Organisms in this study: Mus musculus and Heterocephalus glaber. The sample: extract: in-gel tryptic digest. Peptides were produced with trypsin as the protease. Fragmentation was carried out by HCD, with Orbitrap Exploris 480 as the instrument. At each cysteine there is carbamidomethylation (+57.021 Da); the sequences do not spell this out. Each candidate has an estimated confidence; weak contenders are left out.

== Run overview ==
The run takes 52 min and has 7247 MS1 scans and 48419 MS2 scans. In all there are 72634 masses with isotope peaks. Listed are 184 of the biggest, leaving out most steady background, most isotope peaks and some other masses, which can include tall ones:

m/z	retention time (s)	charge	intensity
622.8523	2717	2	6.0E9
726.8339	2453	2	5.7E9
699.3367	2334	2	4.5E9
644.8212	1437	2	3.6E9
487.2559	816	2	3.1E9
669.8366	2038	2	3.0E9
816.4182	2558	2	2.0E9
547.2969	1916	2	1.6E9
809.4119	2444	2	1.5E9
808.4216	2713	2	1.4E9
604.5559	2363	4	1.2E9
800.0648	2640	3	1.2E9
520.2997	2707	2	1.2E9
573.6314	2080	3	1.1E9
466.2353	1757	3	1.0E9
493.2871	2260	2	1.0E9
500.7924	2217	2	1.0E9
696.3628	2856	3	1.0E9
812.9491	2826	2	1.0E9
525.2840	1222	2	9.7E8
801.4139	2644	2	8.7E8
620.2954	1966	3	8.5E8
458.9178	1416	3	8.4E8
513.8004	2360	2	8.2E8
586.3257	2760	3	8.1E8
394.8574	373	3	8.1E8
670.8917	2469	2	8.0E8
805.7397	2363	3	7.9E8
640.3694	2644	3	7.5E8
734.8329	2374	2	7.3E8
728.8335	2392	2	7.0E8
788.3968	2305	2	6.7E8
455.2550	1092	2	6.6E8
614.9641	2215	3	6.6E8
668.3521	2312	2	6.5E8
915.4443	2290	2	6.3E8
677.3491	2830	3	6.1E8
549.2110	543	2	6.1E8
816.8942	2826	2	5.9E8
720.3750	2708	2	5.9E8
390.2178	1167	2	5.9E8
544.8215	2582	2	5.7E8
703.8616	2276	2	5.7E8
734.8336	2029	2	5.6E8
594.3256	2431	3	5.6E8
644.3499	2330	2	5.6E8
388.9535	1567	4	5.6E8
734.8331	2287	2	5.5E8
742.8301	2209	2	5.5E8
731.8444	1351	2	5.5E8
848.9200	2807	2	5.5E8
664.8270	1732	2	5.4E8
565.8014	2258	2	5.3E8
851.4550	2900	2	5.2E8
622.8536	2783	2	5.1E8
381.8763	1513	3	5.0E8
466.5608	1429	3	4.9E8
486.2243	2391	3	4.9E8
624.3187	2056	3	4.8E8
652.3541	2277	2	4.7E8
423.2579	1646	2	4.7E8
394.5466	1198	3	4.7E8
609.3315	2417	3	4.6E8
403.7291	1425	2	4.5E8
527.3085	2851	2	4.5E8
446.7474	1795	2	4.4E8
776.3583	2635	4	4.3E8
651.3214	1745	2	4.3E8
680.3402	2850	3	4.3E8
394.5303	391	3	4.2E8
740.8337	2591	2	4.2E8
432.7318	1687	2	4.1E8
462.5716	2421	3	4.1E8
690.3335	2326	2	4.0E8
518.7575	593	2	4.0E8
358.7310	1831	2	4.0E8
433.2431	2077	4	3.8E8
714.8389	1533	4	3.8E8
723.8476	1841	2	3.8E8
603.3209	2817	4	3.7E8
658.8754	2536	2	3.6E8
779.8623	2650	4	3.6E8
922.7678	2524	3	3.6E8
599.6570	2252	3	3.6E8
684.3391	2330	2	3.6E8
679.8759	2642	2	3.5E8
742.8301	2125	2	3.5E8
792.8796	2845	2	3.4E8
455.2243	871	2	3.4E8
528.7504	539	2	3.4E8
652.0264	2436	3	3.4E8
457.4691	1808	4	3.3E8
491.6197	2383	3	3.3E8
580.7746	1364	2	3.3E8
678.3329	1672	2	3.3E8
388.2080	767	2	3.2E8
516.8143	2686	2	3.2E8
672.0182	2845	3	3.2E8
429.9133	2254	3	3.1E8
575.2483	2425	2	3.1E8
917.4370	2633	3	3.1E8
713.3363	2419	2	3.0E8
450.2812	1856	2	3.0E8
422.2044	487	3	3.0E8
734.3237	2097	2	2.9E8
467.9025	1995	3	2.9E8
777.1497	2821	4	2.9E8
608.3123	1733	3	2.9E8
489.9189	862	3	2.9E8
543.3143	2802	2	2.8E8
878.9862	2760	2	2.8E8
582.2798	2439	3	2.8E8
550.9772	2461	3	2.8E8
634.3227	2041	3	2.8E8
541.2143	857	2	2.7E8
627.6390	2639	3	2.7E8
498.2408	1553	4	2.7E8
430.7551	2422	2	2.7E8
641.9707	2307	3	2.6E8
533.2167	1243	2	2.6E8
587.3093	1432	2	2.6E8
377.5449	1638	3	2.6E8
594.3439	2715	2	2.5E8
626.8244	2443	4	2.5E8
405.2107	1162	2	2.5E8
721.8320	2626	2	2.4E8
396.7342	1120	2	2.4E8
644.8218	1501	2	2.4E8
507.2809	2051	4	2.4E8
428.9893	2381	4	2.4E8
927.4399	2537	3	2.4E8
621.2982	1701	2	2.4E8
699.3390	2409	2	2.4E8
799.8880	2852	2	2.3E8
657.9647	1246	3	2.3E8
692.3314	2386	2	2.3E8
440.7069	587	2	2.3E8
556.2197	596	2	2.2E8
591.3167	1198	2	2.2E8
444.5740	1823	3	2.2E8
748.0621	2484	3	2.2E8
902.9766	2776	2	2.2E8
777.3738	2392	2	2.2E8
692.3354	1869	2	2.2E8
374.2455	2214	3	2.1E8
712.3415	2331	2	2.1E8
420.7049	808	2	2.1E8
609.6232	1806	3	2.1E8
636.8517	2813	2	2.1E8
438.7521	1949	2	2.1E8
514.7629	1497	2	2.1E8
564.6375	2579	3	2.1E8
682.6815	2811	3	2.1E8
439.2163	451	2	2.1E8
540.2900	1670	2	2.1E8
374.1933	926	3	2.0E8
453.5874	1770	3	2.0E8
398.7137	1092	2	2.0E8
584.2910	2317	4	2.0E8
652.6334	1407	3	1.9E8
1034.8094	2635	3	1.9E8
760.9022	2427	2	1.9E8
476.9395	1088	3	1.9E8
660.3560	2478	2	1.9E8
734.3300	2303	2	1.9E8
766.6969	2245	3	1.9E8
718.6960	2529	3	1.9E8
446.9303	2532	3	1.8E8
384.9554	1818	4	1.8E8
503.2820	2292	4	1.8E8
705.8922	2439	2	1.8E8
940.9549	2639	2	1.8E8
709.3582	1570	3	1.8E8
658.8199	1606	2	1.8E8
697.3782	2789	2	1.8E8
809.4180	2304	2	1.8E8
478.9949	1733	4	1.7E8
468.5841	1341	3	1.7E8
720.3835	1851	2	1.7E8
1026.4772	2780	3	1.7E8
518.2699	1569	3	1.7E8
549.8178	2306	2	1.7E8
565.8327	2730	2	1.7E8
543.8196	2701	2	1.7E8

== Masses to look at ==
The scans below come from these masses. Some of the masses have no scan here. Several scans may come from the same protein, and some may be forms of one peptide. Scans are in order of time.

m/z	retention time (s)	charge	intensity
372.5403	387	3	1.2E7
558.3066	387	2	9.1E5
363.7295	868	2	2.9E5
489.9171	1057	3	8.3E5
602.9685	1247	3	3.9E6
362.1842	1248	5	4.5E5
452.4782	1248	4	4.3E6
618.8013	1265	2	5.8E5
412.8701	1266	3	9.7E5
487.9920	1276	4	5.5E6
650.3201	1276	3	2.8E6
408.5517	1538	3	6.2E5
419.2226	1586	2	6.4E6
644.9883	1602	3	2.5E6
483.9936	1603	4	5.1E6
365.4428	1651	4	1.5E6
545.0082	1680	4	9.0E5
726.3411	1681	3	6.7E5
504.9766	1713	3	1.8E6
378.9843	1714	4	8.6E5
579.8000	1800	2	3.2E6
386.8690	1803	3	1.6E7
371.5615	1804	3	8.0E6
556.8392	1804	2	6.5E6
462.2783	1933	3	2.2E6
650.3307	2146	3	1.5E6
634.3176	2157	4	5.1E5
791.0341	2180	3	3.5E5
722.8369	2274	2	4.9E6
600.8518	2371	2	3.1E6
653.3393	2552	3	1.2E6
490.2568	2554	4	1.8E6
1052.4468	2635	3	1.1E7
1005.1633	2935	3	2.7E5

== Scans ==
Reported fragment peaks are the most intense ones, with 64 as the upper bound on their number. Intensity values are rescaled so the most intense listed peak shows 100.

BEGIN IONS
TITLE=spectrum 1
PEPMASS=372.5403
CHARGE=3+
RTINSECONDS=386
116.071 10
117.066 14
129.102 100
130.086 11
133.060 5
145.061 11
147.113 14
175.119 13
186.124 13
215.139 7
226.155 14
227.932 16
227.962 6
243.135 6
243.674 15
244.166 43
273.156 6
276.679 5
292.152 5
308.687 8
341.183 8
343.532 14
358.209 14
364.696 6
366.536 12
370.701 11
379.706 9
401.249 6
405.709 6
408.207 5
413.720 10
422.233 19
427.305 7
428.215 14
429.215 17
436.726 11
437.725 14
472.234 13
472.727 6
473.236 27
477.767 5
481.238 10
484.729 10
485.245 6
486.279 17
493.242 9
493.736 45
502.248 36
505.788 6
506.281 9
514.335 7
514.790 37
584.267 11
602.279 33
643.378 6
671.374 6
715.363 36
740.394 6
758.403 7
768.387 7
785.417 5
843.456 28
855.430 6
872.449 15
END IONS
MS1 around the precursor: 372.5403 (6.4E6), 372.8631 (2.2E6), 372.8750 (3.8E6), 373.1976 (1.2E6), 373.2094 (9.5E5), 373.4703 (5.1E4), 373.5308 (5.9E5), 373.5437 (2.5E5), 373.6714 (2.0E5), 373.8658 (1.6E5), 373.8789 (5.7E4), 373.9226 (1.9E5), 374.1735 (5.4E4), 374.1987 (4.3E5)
Putative peptide: SGKKLEDNPK
Certainty: confident, 99%
Ions assigned: 117.066 is a2, 129.102 is y1-18, 130.086 is y1-17, 145.061 is b2, 147.113 is y1, 186.124 is internal GK, 215.139 is internal LE-28, 226.155 is y2-18, 243.135 is internal LE, 244.166 is y2, 273.156 is b3, 341.183 is y3-17, 343.532 is y9^3, 358.209 is y3, 366.536 is precursor-18^3, 370.701 is b7-18^2, 379.706 is b7^2, 401.249 is b4, 413.720 is y7-17^2, 422.233 is y7^2, 427.305 is internal GKKL, 428.215 is b8-17^2, 436.726 is b8^2, 473.236 is y4, 477.767 is y8-17^2, 486.279 is y8^2, 505.788 is y9-18^2, 506.281 is y9-17^2, 514.335 is b5, 514.790 is y9^2, 584.267 is y5-18, 602.279 is y5, 643.378 is b6, 715.363 is y6, 740.394 is b7-18, 758.403 is b7, 843.456 is y7, 855.430 is b8-17, 872.449 is b8

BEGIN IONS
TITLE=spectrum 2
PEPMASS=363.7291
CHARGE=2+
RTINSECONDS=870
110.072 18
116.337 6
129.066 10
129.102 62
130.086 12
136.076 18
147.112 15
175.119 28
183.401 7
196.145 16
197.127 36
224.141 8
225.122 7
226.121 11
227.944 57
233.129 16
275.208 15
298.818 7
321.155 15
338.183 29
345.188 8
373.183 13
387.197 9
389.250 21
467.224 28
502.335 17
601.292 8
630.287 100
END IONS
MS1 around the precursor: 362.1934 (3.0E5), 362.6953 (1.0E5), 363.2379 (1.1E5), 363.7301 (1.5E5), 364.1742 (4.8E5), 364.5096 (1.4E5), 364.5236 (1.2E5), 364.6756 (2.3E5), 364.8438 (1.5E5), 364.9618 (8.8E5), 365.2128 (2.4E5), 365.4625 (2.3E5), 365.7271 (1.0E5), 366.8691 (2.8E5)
Putative peptide: no peptide assigned

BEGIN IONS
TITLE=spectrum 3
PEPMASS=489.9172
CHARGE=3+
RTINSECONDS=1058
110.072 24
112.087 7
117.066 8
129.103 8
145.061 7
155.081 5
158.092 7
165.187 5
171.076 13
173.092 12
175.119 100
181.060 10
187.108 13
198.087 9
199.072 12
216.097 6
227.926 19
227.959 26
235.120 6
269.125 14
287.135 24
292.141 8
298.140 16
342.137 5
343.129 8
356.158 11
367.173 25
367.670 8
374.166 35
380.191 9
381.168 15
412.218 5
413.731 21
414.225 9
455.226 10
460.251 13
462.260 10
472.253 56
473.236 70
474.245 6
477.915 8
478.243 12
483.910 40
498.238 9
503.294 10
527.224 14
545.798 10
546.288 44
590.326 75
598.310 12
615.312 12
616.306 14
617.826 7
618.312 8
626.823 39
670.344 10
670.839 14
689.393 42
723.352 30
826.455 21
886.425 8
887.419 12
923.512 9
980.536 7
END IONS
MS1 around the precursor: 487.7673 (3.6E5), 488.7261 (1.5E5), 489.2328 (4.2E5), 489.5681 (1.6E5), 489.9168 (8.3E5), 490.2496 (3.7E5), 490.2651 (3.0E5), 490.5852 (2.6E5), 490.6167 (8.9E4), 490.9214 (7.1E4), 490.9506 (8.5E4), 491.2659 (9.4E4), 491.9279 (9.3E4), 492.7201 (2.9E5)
Putative peptide: QSGSQGPHVSSQLR
Certainty: confident, 99%
Ions assigned: 110.072 is immonium H, 112.087 is immonium R-17, 117.066 is internal SG-28, 145.061 is internal SG, 155.081 is internal GP, 158.092 is y1-17, 175.119 is y1, 187.108 is internal VS, 198.087 is b2-18, 199.072 is b2-17, 216.097 is b2, 235.120 is internal PH, 292.141 is internal GPH, 342.137 is b4-18, 343.129 is b4-17, 381.168 is b8-18^2, 413.731 is y7^2, 462.260 is y8^2, 483.910 is precursor-18^3, 503.294 is y4, 527.224 is b6-18, 545.798 is y10-18^2, 546.288 is y10-17^2, 590.326 is y5, 598.310 is y11^2, 617.826 is y12-18^2, 618.312 is y12-17^2, 626.823 is y12^2, 670.344 is y13^2, 670.839 is y13^2 13C, 689.393 is y6, 826.455 is y7, 923.512 is y8, 980.536 is y9

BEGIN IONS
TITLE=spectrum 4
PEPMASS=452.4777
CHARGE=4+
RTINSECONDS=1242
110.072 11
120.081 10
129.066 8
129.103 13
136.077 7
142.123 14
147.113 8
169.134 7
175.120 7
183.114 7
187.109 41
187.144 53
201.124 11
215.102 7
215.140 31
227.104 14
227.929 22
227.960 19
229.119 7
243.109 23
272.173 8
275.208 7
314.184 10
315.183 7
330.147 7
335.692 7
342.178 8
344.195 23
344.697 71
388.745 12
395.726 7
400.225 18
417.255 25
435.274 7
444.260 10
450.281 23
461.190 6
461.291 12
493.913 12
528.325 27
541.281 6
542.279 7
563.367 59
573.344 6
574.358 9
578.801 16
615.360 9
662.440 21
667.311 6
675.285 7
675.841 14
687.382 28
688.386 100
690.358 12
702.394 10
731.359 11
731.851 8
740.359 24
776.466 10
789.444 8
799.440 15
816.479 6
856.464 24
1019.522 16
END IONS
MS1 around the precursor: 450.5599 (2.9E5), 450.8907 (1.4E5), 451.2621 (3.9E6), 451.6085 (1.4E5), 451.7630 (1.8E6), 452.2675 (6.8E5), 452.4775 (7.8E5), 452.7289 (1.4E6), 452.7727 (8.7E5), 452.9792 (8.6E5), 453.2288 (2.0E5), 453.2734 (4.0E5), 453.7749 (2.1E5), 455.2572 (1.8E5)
Putative peptide: IDVEGHHYGPSSPQRK
Certainty: confident, 99%
Ions assigned: 110.072 is immonium H, 129.103 is y1-18, 136.077 is immonium Y, 147.113 is y1, 201.124 is a2, 229.119 is b2, 400.225 is y7^2, 461.190 is internal EGHH, 493.913 is y13^3, 528.325 is y4, 578.801 is y10^2, 615.360 is y5, 667.311 is y12-17^2, 675.841 is y12^2, 702.394 is y6, 731.359 is y13-18^2, 731.851 is y13-17^2, 740.359 is y13^2, 799.440 is y7, 856.464 is y8, 1019.522 is y9
Likely interfering peptide: AGNVIFRK (2+), giving 129.066 is b2, 243.109 is b3, 342.178 is b4, 450.281 is y3, 563.367 is y4, 662.440 is y5

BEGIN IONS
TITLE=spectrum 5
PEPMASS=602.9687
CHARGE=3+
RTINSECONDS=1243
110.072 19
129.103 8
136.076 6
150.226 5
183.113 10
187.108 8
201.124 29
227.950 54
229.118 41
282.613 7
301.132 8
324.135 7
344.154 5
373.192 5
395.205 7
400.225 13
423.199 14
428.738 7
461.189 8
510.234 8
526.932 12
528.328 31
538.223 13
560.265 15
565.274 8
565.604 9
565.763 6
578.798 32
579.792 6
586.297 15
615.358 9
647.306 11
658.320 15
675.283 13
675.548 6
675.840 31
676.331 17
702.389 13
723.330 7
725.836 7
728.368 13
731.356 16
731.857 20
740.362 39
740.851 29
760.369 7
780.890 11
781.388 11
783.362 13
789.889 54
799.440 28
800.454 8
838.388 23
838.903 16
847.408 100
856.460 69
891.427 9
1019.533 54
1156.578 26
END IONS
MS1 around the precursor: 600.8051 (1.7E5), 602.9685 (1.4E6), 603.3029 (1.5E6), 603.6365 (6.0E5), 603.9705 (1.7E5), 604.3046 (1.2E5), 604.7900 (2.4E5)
Same neutral mass as scan 4, at another charge and at about the same time. The peaks in common include that scan's y6, y7, y7^2, y8, y9, y10^2, y12^2 and y13^2.
Putative peptide: IDVEGHHYGPSSPQRK
Certainty: confident, 99%
Ions assigned: 110.072 is immonium H, 129.103 is y1-18, 136.076 is immonium Y, 201.124 is a2, 229.118 is b2, 301.132 is internal HY, 400.225 is y7^2, 423.199 is internal VEGH, 428.738 is y8^2, 461.189 is internal EGHH, 526.932 is y14^3, 528.328 is y4, 565.274 is y15^3, 565.604 is y15^3 13C, 578.798 is y10^2, 615.358 is y5, 675.840 is y12^2, 702.389 is y6, 731.356 is y13-18^2, 731.857 is y13-17^2, 740.362 is y13^2, 780.890 is y14-18^2, 781.388 is y14-17^2, 789.889 is y14^2, 799.440 is y7, 838.388 is y15-18^2, 838.903 is y15-17^2, 847.408 is y15^2, 856.460 is y8, 1019.533 is y9, 1156.578 is y10

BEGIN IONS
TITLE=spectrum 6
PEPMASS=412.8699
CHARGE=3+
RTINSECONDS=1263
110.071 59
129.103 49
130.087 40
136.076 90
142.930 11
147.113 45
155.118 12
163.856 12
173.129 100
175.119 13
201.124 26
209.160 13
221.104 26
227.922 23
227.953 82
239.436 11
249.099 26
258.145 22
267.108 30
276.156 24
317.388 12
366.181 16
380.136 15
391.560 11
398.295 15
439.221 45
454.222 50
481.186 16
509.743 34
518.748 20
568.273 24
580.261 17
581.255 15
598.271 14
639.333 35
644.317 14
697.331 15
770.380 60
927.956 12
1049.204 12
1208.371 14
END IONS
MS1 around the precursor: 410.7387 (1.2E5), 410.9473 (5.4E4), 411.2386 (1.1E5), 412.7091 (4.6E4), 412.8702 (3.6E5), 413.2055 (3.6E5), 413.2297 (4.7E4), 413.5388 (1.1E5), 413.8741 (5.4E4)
Putative peptide: TVEHMTVYEK
Certainty: confident, 99%
Ions assigned: 110.071 is immonium H, 129.103 is y1-18, 130.087 is y1-17, 136.076 is immonium Y, 147.113 is y1, 173.129 is a2, 201.124 is b2, 249.099 is internal EH-18, 258.145 is y2-18, 267.108 is internal EH, 276.156 is y2, 366.181 is internal VEH, 439.221 is y3, 454.222 is y7^2, 509.743 is y8-18^2, 518.748 is y8^2, 568.273 is y9^2, 580.261 is b5-18, 598.271 is b5, 639.333 is y5, 770.380 is y6

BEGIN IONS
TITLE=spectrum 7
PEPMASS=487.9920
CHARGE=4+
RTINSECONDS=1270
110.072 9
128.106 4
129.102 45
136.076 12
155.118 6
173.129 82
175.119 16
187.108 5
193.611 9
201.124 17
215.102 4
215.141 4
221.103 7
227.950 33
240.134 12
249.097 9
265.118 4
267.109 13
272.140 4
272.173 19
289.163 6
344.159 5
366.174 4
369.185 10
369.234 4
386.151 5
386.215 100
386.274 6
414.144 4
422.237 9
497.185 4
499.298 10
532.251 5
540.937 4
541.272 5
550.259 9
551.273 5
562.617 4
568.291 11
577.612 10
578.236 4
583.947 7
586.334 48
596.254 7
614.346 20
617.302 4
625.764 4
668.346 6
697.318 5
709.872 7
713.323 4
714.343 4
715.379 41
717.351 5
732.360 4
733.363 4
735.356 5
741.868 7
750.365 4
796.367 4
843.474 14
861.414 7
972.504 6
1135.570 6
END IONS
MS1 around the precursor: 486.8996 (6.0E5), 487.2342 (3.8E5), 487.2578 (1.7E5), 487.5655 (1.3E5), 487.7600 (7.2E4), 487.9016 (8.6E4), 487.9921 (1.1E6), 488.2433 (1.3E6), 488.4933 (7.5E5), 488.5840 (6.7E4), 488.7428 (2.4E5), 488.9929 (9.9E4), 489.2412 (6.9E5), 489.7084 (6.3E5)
Putative peptide: TVEHM(ox)TVYEKESIPNR
Certainty: confident, 99%
Ions assigned: 110.072 is immonium H, 136.076 is immonium Y, 173.129 is a2, 175.119 is y1, 193.611 is y3^2, 201.124 is b2, 249.097 is internal EH-18, 267.109 is internal EH, 272.140 is y2-17, 289.163 is y2, 366.174 is internal VEH, 369.185 is y3-17, 386.151 is internal HM(ox)T, 386.215 is y3, 414.144 is internal EHM(ox), 422.237 is y7^2, 499.298 is y4, 550.259 is b5-64, 568.291 is y9^2, 586.334 is y5, 596.254 is b5-18, 668.346 is y11^2, 709.872 is y12-64^2, 715.379 is y6, 733.363 is y12-17^2, 741.868 is y12^2, 796.367 is b7-18, 843.474 is y7, 972.504 is y8, 1135.570 is y9

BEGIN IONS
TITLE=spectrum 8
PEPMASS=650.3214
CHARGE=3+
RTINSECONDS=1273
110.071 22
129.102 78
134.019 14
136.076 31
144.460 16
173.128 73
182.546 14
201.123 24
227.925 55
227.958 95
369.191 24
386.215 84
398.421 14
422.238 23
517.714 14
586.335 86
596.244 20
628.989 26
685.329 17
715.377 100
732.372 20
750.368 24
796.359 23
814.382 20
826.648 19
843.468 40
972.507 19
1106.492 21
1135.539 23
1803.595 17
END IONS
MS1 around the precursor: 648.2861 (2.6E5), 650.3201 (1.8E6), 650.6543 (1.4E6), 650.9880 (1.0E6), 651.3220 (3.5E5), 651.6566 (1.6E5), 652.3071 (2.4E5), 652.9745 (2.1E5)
The same neutral mass as scan 7, at another charge and at about the same time. Shared peaks include scan 7's b2, y3, y5, y6, y7, y7^2 and y8.
Putative peptide: TVEHM(ox)TVYEKESIPNR
Certainty: probable, 90%
Ions assigned: 110.071 is immonium H, 136.076 is immonium Y, 173.128 is a2, 201.123 is b2, 369.191 is y3-17, 386.215 is y3, 422.238 is y7^2, 586.335 is y5, 596.244 is b5-18, 628.989 is precursor-64^3, 715.377 is y6, 796.359 is b7-18, 814.382 is b7, 843.468 is y7, 972.507 is y8, 1106.492 is b9

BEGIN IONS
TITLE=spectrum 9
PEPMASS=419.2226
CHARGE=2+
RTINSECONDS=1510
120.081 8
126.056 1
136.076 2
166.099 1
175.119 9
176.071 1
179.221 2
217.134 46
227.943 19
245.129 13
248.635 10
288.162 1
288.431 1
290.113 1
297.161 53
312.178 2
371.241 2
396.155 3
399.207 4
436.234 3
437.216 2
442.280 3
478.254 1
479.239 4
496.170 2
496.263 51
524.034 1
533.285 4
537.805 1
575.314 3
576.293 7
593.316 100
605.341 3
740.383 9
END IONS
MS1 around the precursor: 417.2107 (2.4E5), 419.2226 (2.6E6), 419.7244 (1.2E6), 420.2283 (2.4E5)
Putative peptide: unassigned

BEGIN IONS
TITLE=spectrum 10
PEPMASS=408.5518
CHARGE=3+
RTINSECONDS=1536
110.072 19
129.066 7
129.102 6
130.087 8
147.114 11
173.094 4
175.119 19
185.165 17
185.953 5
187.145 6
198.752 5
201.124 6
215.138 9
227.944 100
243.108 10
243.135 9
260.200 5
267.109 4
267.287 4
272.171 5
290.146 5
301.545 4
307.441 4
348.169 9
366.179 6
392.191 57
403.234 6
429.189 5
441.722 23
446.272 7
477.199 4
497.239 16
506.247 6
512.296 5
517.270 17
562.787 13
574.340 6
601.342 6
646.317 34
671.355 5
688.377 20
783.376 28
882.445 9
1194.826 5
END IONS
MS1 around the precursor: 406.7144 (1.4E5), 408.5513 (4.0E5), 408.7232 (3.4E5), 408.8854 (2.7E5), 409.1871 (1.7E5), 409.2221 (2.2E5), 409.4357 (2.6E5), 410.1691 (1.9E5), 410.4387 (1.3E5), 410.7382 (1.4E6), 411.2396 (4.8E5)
Putative peptide: VLEVHENLDR
Certainty: confident, 99%
Ions assigned: 110.072 is immonium H, 175.119 is y1, 185.165 is a2, 215.138 is internal LE-28, 243.135 is internal LE, 267.109 is internal HE, 290.146 is y2, 348.169 is internal EVH-18, 366.179 is internal EVH, 392.191 is y6^2, 403.234 is y3, 441.722 is y7^2, 497.239 is y8-18^2, 506.247 is y8^2, 517.270 is y4, 562.787 is y9^2, 646.317 is y5, 783.376 is y6, 882.445 is y7

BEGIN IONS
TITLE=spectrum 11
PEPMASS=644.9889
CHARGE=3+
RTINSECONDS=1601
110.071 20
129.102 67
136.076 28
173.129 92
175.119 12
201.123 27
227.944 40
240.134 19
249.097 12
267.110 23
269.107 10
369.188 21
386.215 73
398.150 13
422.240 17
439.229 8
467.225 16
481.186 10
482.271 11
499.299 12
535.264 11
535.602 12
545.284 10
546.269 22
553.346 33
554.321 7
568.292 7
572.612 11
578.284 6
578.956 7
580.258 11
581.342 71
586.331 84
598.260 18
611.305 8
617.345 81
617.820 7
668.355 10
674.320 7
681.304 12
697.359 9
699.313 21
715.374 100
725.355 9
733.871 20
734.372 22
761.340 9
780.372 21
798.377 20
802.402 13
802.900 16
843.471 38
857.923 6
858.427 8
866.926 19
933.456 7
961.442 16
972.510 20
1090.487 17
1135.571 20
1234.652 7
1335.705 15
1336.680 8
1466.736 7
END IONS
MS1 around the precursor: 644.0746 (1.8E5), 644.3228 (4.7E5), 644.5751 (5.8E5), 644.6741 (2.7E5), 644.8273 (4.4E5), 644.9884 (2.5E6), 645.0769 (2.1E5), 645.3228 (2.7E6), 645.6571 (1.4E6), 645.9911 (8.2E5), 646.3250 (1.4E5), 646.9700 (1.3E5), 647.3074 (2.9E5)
Compared with scan 7, the neutral mass is about 15.99 Da lighter. Shared peaks include scan 7's y5, y6, y7, y7^2, y8, y9, y9^2 and y11^2. Shifted by that mass, divided by the ion's charge: that scan's y12^2 to 733.871.
Putative peptide: TVEHMTVYEKESIPNR
Certainty: confident, 99%
Ions assigned: 110.071 is immonium H, 136.076 is immonium Y, 173.129 is a2, 175.119 is y1, 201.123 is b2, 249.097 is internal EH-18, 267.110 is internal EH, 269.107 is internal HM, 369.188 is y3-17, 386.215 is y3, 398.150 is internal EHM, 422.240 is y7^2, 439.229 is a4, 467.225 is b4, 482.271 is y4-17, 499.299 is y4, 568.292 is y9^2, 578.284 is y14^3, 580.258 is b5-18, 586.331 is y5, 598.260 is b5, 611.305 is y15^3, 617.820 is y10^2, 668.355 is y11^2, 674.320 is b11^2, 681.304 is b6-18, 697.359 is y6-18, 699.313 is b6, 715.374 is y6, 725.355 is y12-17^2, 733.871 is y12^2, 734.372 is y12^2 13C, 780.372 is b7-18, 798.377 is b7, 802.402 is y13^2, 802.900 is y13^2 13C, 843.471 is y7, 857.923 is y14-18^2, 858.427 is y14-18^2 13C, 866.926 is y14^2, 933.456 is a8, 961.442 is b8, 972.510 is y8, 1090.487 is b9, 1135.571 is y9, 1234.652 is y10, 1335.705 is y11, 1466.736 is y12

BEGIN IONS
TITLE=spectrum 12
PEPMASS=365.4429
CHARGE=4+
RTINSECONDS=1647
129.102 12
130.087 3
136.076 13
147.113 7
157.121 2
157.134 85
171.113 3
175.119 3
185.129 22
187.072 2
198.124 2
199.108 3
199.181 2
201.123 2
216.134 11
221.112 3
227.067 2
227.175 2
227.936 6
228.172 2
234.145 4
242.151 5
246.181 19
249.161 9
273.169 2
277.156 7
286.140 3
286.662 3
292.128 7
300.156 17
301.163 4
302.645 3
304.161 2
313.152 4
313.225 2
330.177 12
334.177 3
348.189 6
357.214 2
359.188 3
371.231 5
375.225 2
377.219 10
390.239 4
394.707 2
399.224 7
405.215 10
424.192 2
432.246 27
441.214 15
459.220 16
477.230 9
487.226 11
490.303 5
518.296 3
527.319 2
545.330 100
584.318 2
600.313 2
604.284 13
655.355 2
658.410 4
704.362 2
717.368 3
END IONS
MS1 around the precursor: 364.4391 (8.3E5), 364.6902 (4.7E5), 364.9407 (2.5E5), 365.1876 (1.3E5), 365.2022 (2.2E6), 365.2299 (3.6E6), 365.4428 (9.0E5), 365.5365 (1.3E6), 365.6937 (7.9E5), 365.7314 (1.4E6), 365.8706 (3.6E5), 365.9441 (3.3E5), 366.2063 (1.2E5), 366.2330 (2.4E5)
Putative peptide: SGRADLAAIYHER
Certainty: probable, 90%
Ions assigned: 136.076 is immonium Y, 175.119 is y1, 221.112 is y3^2, 273.169 is a3, 301.163 is b3, 302.645 is y4^2, 304.161 is y2, 359.188 is y5^2, 394.707 is y6^2, 424.192 is y3-17, 441.214 is y3, 487.226 is b5, 600.313 is b6, 604.284 is y4, 717.368 is y5

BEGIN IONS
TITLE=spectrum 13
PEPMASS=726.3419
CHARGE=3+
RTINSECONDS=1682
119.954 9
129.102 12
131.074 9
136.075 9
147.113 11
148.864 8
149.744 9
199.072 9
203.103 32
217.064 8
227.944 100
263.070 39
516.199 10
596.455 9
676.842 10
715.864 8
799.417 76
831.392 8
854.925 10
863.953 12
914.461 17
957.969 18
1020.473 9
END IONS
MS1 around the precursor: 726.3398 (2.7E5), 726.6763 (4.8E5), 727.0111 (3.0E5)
Putative peptide: M(ox)DSTEPAYSEKRYDEIVK
Certainty: probable, 90%
Ions assigned: 129.102 is y1-18, 136.075 is immonium Y, 147.113 is y1, 199.072 is b2-64, 263.070 is b2, 799.417 is y13^2, 854.925 is y14-18^2, 914.461 is y15^2, 957.969 is y16^2

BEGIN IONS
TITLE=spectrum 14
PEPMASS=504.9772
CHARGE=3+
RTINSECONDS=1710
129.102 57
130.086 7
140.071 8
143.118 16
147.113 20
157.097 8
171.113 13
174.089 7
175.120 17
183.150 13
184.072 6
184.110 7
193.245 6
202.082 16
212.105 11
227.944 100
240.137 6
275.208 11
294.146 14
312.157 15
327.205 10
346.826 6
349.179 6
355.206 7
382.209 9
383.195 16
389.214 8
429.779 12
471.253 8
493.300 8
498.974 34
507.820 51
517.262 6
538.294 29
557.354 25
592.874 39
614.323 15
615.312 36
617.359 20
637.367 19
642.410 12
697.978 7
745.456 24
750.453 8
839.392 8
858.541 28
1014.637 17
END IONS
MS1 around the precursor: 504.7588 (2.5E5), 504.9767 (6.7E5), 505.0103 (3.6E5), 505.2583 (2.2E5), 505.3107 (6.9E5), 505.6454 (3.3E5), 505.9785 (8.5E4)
Putative peptide: QTVAVGVIKNVEKK
Certainty: confident, 99%
Ions assigned: 129.102 is y1-18, 130.086 is y1-17, 143.118 is internal VA-28, 147.113 is y1, 157.097 is internal VG, 171.113 is internal VA, 212.105 is b2-18, 275.208 is y2, 312.157 is b3-17, 327.205 is internal VAVG, 382.209 is b4-18, 383.195 is b4-17, 429.779 is y7^2, 498.974 is precursor-18^3, 507.820 is y9^2, 538.294 is b6-18, 557.354 is y10^2, 592.874 is y11^2, 617.359 is y5, 637.367 is b7-18, 642.410 is y12^2, 745.456 is y6, 750.453 is b8-18, 858.541 is y7, 1014.637 is y9

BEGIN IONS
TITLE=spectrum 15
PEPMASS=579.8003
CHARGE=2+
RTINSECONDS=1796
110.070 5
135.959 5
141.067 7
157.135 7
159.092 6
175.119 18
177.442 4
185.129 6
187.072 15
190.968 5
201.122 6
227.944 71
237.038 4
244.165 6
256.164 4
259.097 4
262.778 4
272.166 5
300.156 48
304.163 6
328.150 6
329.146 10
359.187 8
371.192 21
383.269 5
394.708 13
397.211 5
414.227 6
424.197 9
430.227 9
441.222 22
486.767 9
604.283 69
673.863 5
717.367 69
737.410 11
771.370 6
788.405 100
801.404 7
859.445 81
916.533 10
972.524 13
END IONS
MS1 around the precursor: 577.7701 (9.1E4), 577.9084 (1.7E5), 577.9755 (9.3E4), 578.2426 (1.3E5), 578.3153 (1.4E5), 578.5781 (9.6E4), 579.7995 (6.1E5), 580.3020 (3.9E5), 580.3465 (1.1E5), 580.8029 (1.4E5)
Relative to scan 12, the neutral mass is about 300.16 Da lighter. Shared peaks include that scan's y1, y2, y3, y4, y5, y5^2 and y6^2. Shifted by that mass: that scan's b5 to 187.072 (b2 here), b6 to 300.156 (b3 here).
Putative peptide: ADLAAIYHER
Certainty: confident, 99%
Ions assigned: 110.070 is immonium H, 157.135 is internal LA-28, 175.119 is y1, 185.129 is internal LA, 187.072 is b2, 256.164 is internal LAA, 272.166 is a3, 300.156 is b3, 304.163 is y2, 359.187 is y5^2, 371.192 is b4, 394.708 is y6^2, 424.197 is y3-17, 430.227 is y7^2, 441.222 is y3, 486.767 is y8^2, 604.283 is y4, 717.367 is y5, 771.370 is y6-17, 788.405 is y6, 859.445 is y7, 972.524 is y8

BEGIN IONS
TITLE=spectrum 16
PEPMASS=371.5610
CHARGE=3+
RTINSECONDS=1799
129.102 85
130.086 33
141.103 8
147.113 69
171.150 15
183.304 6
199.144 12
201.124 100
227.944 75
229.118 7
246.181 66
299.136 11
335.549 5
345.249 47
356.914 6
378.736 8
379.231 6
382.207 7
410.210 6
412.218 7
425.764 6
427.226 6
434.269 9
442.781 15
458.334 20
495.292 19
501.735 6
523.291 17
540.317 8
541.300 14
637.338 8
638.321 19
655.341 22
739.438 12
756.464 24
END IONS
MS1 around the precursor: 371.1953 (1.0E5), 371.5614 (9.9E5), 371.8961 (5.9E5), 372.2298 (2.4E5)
Putative peptide: DLKPSNIVVK
Certainty: confident, 99%
Ions assigned: 129.102 is y1-18, 130.086 is y1-17, 147.113 is y1, 171.150 is internal VV-28, 199.144 is internal VV, 201.124 is a2, 229.118 is b2, 246.181 is y2, 299.136 is internal PSN, 345.249 is y3, 378.736 is y7^2, 412.218 is internal PSNI, 434.269 is y8-17^2, 442.781 is y8^2, 458.334 is y4, 523.291 is b5-18, 541.300 is b5, 637.338 is b6-18, 638.321 is b6-17, 655.341 is b6, 739.438 is y7-17, 756.464 is y7

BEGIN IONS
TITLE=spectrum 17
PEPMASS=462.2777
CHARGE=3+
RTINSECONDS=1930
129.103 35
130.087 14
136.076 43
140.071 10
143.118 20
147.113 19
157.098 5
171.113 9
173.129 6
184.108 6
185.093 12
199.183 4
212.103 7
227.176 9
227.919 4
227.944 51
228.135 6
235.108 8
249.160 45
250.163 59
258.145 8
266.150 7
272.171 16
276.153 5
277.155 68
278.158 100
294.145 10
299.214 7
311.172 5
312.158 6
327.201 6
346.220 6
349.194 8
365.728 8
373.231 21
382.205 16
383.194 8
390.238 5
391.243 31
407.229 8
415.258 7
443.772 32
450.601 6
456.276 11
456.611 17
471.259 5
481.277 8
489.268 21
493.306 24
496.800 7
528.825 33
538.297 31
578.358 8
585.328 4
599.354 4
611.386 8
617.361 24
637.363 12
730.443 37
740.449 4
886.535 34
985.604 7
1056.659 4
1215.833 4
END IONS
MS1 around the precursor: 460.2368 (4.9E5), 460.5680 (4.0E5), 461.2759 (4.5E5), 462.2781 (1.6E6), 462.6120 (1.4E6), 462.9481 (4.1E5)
Against scan 14, this peptide measures about 128.10 Da lighter. Recurring here: scan 14's y1. Shifted by that mass, divided by the ion's charge: scan 14's y5 to 489.268 (y4 here), y6 to 617.361 (y5 here), y7 to 730.443 (y6 here), y7^2 to 365.728 (y6^2 here), y9 to 886.535 (y8 here).
Putative peptide: QTVAVGVIKNVEK
Certainty: confident, 99%
Ions assigned: 129.103 is y1-18, 130.087 is y1-17, 147.113 is y1, 212.103 is b2-18, 228.135 is internal AVG, 258.145 is y2-18, 276.153 is y2, 311.172 is b3-18, 312.158 is b3-17, 327.201 is internal VAVG, 365.728 is y6^2, 382.205 is b4-18, 383.194 is b4-17, 415.258 is y7^2, 443.772 is y8^2, 456.276 is precursor-18^3, 456.611 is precursor-18^3 13C, 471.259 is y4-18, 481.277 is b5-18, 489.268 is y4, 493.306 is y9^2, 496.800 is b10-18^2, 528.825 is y10^2, 538.297 is b6-18, 578.358 is y11^2, 599.354 is y5-18, 617.361 is y5, 637.363 is b7-18, 730.443 is y6, 886.535 is y8, 985.604 is y9

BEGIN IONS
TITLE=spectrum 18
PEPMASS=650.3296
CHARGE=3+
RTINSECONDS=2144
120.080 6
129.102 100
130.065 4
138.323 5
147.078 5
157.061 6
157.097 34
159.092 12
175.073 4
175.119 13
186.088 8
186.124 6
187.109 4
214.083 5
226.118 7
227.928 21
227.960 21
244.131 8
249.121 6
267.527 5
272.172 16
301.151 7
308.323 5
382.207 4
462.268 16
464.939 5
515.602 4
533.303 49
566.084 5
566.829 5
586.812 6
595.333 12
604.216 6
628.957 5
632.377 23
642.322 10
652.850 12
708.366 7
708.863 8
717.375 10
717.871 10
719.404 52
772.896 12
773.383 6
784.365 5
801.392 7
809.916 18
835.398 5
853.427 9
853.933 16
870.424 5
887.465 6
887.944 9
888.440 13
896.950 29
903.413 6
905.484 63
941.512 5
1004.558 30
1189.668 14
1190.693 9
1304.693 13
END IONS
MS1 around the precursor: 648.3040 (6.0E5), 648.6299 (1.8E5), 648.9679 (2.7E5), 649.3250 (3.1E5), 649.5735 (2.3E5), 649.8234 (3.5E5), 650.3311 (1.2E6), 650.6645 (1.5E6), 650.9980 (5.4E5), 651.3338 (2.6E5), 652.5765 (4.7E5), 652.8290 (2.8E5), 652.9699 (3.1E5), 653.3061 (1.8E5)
Putative peptide: GVSSGQEN(deam)GKVWSVASTVR
Certainty: confident, 99%
Ions assigned: 129.102 is a2, 147.078 is internal SS-28, 157.061 is internal SS-18, 157.097 is b2, 159.092 is immonium W, 175.073 is internal SS, 175.119 is y1, 186.088 is internal GQ, 186.124 is internal GK, 187.109 is internal VS, 226.118 is b3-18, 244.131 is b3, 301.151 is internal N(deam)GK, 462.268 is y4, 533.303 is y5, 566.829 is y10^2, 595.333 is y11^2, 632.377 is y6, 652.850 is y12^2, 708.366 is y13-18^2, 708.863 is y13-17^2, 717.375 is y13^2, 717.871 is y13^2 13C, 719.404 is y7, 772.896 is y14-17^2, 801.392 is y15-17^2, 809.916 is y15^2, 853.427 is y16^2, 853.933 is y16^2 13C, 887.465 is y8-18, 887.944 is b18^2, 888.440 is b18^2 13C, 896.950 is y17^2, 905.484 is y8, 1004.558 is y9, 1189.668 is y11, 1304.693 is y12

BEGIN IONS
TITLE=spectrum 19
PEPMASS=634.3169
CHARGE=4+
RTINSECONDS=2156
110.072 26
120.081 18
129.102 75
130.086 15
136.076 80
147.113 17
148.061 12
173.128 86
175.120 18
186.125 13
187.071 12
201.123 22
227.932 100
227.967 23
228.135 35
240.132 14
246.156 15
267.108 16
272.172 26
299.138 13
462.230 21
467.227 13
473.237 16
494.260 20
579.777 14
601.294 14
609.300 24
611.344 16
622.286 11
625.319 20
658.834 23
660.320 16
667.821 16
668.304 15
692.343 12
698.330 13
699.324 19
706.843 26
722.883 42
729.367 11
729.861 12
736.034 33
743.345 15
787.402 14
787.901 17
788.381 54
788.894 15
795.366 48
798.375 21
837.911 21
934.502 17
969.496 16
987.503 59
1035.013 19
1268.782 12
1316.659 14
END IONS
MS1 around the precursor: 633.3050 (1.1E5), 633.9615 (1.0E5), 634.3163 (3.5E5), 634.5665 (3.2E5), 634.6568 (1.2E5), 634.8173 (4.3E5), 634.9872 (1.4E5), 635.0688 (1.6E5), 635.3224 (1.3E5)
Against scan 11, this peptide measures about 601.29 Da heavier. Shared peaks include that scan's b2, b4 and b7. Shifted by that mass, divided by the ion's charge: that scan's y3 to 987.503 (y7 here), y6 to 1316.659 (y10 here), y7^2 to 722.883 (y11^2 here).
Putative peptide: TVEHMTVYEKESIPNRFYYK
Certainty: confident, 99%
Ions assigned: 110.072 is immonium H, 120.081 is immonium F, 129.102 is y1-18, 130.086 is y1-17, 136.076 is immonium Y, 147.113 is y1, 173.128 is a2, 201.123 is b2, 467.227 is b4, 473.237 is y3, 494.260 is y7^2, 658.834 is y10^2, 722.883 is y11^2, 787.402 is y12^2, 787.901 is y12^2 13C, 798.375 is b7, 987.503 is y7, 1316.659 is y10

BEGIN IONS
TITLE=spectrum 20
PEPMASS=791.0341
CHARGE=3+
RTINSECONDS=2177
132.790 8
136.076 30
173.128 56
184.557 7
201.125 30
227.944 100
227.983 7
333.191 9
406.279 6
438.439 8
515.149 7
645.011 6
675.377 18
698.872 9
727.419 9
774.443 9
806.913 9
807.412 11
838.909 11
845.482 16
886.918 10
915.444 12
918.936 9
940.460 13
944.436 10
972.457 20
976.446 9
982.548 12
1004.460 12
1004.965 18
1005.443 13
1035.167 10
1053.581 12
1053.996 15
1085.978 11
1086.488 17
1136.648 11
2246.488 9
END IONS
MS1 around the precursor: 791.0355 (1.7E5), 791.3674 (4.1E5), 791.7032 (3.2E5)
Putative peptide: TVYGGGCSEM(ox)LM(ox)AHAVTQLASR
Certainty: probable, 90%
Ions assigned: 136.076 is immonium Y, 173.128 is a2, 201.125 is b2, 333.191 is y3, 675.377 is y6, 774.443 is y7, 806.913 is y15-64^2, 807.412 is y15-64^2 13C, 838.909 is y15^2, 845.482 is y8, 918.936 is y16^2, 972.457 is y19-64^2, 982.548 is y9, 1004.460 is y19^2, 1004.965 is y19^2 13C, 1053.581 is y10, 1053.996 is y20-64^2, 1085.978 is y20^2, 1086.488 is y20^2 13C

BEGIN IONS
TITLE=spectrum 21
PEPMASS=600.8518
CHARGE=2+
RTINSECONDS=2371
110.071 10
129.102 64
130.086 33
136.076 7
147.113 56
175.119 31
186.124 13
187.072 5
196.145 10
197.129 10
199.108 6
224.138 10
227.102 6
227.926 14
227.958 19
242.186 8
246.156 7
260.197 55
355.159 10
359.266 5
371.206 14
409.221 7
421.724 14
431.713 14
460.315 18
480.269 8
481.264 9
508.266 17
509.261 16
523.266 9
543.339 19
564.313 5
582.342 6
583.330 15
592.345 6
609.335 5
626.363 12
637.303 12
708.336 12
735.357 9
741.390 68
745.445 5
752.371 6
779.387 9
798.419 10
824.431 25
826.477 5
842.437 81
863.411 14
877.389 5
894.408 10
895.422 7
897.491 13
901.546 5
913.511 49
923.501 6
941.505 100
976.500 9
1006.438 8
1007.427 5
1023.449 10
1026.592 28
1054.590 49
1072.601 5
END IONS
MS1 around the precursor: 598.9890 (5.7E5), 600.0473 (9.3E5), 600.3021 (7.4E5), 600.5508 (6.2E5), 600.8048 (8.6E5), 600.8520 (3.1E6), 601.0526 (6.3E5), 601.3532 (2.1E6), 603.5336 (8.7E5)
Putative peptide: DALRAVDTVLK
Certainty: confident, 99%
Ions assigned: 129.102 is y1-18, 130.086 is y1-17, 147.113 is y1, 187.072 is b2, 242.186 is y2-18, 260.197 is y2, 359.266 is y3, 421.724 is b8^2, 460.315 is y4, 543.339 is y10^2, 592.345 is precursor-17^2, 609.335 is b6-17, 626.363 is b6, 741.390 is b7, 745.445 is y7, 824.431 is b8-18, 842.437 is b8, 901.546 is y8, 913.511 is a9, 923.501 is b9-18, 941.505 is b9, 1026.592 is a10, 1054.590 is b10

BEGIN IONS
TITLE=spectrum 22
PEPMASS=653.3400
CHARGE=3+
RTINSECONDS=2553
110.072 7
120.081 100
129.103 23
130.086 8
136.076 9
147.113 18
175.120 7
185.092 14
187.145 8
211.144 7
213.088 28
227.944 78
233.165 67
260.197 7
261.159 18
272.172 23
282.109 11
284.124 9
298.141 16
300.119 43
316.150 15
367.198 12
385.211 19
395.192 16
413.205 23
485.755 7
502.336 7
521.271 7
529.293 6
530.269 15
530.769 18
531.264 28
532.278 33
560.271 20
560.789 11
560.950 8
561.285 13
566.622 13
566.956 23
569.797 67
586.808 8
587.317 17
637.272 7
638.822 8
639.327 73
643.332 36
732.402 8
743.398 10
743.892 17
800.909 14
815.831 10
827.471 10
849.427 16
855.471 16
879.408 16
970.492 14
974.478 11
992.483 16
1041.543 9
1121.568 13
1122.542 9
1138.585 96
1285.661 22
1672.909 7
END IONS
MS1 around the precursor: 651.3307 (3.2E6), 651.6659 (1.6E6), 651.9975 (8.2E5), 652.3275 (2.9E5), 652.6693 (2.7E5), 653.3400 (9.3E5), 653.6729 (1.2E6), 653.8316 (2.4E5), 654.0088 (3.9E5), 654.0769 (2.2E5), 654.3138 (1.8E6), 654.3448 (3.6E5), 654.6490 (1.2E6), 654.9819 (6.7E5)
Putative peptide: LFPDSLFPADSEHNKLK
Certainty: confident, 99%
Ions assigned: 110.072 is immonium H, 120.081 is immonium F, 129.103 is y1-18, 130.086 is y1-17, 147.113 is y1, 185.092 is internal PD-28, 213.088 is internal PD, 233.165 is a2, 260.197 is y2, 261.159 is b2, 282.109 is internal PDS-18, 284.124 is internal PAD, 298.141 is internal DSL-18, 300.119 is internal PDS, 316.150 is internal DSL, 413.205 is internal PDSL, 485.755 is y8^2, 502.336 is y4, 521.271 is y9^2, 532.278 is a5, 560.271 is b5, 560.789 is y10-18^2, 561.285 is y10-17^2, 566.622 is y15^3, 566.956 is y15^3 13C, 569.797 is y10^2, 643.332 is y11^2, 743.398 is y13^2, 800.909 is y14^2, 849.427 is y15^2, 855.471 is y7, 970.492 is y8, 1041.543 is y9, 1121.568 is y10-17, 1138.585 is y10, 1285.661 is y11

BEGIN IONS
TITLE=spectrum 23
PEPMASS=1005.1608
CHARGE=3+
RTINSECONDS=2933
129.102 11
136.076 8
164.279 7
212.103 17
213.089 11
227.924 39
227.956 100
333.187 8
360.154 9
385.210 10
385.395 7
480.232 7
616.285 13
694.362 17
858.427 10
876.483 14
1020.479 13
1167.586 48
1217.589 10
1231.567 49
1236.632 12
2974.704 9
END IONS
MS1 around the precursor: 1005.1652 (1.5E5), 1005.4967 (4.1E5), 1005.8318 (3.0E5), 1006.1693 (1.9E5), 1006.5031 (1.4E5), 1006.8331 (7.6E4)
Putative peptide: GVKVDYLTPDFPSLSYPNYYTLM(ox)TGR
Certainty: possible, 60%
Ions assigned: 129.102 is a2, 136.076 is immonium Y, 333.187 is y3, 360.154 is internal PDF, 385.210 is internal PSLS, 480.232 is y4, 616.285 is y10^2, 694.362 is y6, 876.483 is b8, 1020.479 is y8, 1231.567 is y10

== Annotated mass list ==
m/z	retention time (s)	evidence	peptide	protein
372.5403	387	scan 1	SGKKLEDNPK	Eef1a2
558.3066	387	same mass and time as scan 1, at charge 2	SGKKLEDNPK	Eef1a2
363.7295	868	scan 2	no label	-
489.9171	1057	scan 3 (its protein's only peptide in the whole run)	QSGSQGPHVSSQLR	Fam217b (rests on one peptide)
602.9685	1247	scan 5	IDVEGHHYGPSSPQRK	Enpp6
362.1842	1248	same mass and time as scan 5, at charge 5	IDVEGHHYGPSSPQRK	Enpp6
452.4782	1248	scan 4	IDVEGHHYGPSSPQRK	Enpp6
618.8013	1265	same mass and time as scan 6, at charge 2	TVEHMTVYEK	Enpp6
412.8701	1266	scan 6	TVEHMTVYEK	Enpp6
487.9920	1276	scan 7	TVEHM(ox)TVYEKESIPNR	Enpp6
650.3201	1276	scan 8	TVEHM(ox)TVYEKESIPNR	Enpp6
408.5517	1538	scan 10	VLEVHENLDR	Ccdc85c
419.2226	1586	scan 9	no label	-
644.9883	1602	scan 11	TVEHMTVYEKESIPNR	Enpp6
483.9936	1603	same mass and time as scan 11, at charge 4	TVEHMTVYEKESIPNR	Enpp6
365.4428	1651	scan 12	SGRADLAAIYHER	Enpp6
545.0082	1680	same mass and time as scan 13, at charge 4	M(ox)DSTEPAYSEKRYDEIVK	Eef1a2
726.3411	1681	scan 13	M(ox)DSTEPAYSEKRYDEIVK	Eef1a2
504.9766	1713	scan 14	QTVAVGVIKNVEKK	Eef1a2
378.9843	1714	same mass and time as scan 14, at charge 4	QTVAVGVIKNVEKK	Eef1a2
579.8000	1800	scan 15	ADLAAIYHER	Enpp6
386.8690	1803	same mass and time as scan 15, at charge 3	ADLAAIYHER	Enpp6
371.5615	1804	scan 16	DLKPSNIVVK	Mapk10 (or a close relative)
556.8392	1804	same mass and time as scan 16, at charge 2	DLKPSNIVVK	Mapk10 (or a close relative)
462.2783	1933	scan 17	QTVAVGVIKNVEK	Eef1a2
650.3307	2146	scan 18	GVSSGQEN(deam)GKVWSVASTVR	Cadm4
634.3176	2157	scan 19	TVEHMTVYEKESIPNRFYYK	Enpp6
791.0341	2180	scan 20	TVYGGGCSEM(ox)LM(ox)AHAVTQLASR	CCT2
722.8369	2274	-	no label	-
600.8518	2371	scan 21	DALRAVDTVLK	Enpp6
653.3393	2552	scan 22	LFPDSLFPADSEHNKLK	Mapk10
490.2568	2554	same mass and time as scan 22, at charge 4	LFPDSLFPADSEHNKLK	Mapk10
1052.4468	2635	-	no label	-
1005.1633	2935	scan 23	GVKVDYLTPDFPSLSYPNYYTLM(ox)TGR (uncertain)	Enpp6, if the peptide is right

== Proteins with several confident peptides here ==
- Scans 1, 13, 14 and 17: 4 peptides of Elongation factor 1-alpha 2 (Eef1a2, P62631, Mus musculus). These scans cover residues 155-172, 383-392 and 431-444 of its 463 residues.
- Scans 4, 5, 6, 7, 8, 11, 12, 15, 19 and 21: 7 peptides of Glycerophosphocholine cholinephosphodiesterase ENPP6 (Enpp6, Q8BGN3, Mus musculus). These scans cover residues 179-218 and 292-311 of its 440 residues. Scan 23 may belong here too.
- Scans 16 and 22: 2 peptides of Mitogen-activated protein kinase 10 (Mapk10, Q61831, Mus musculus). These scans cover residues 189-198 and 312-328 of its 464 residues. 1 of the peptides could also come from a close relative.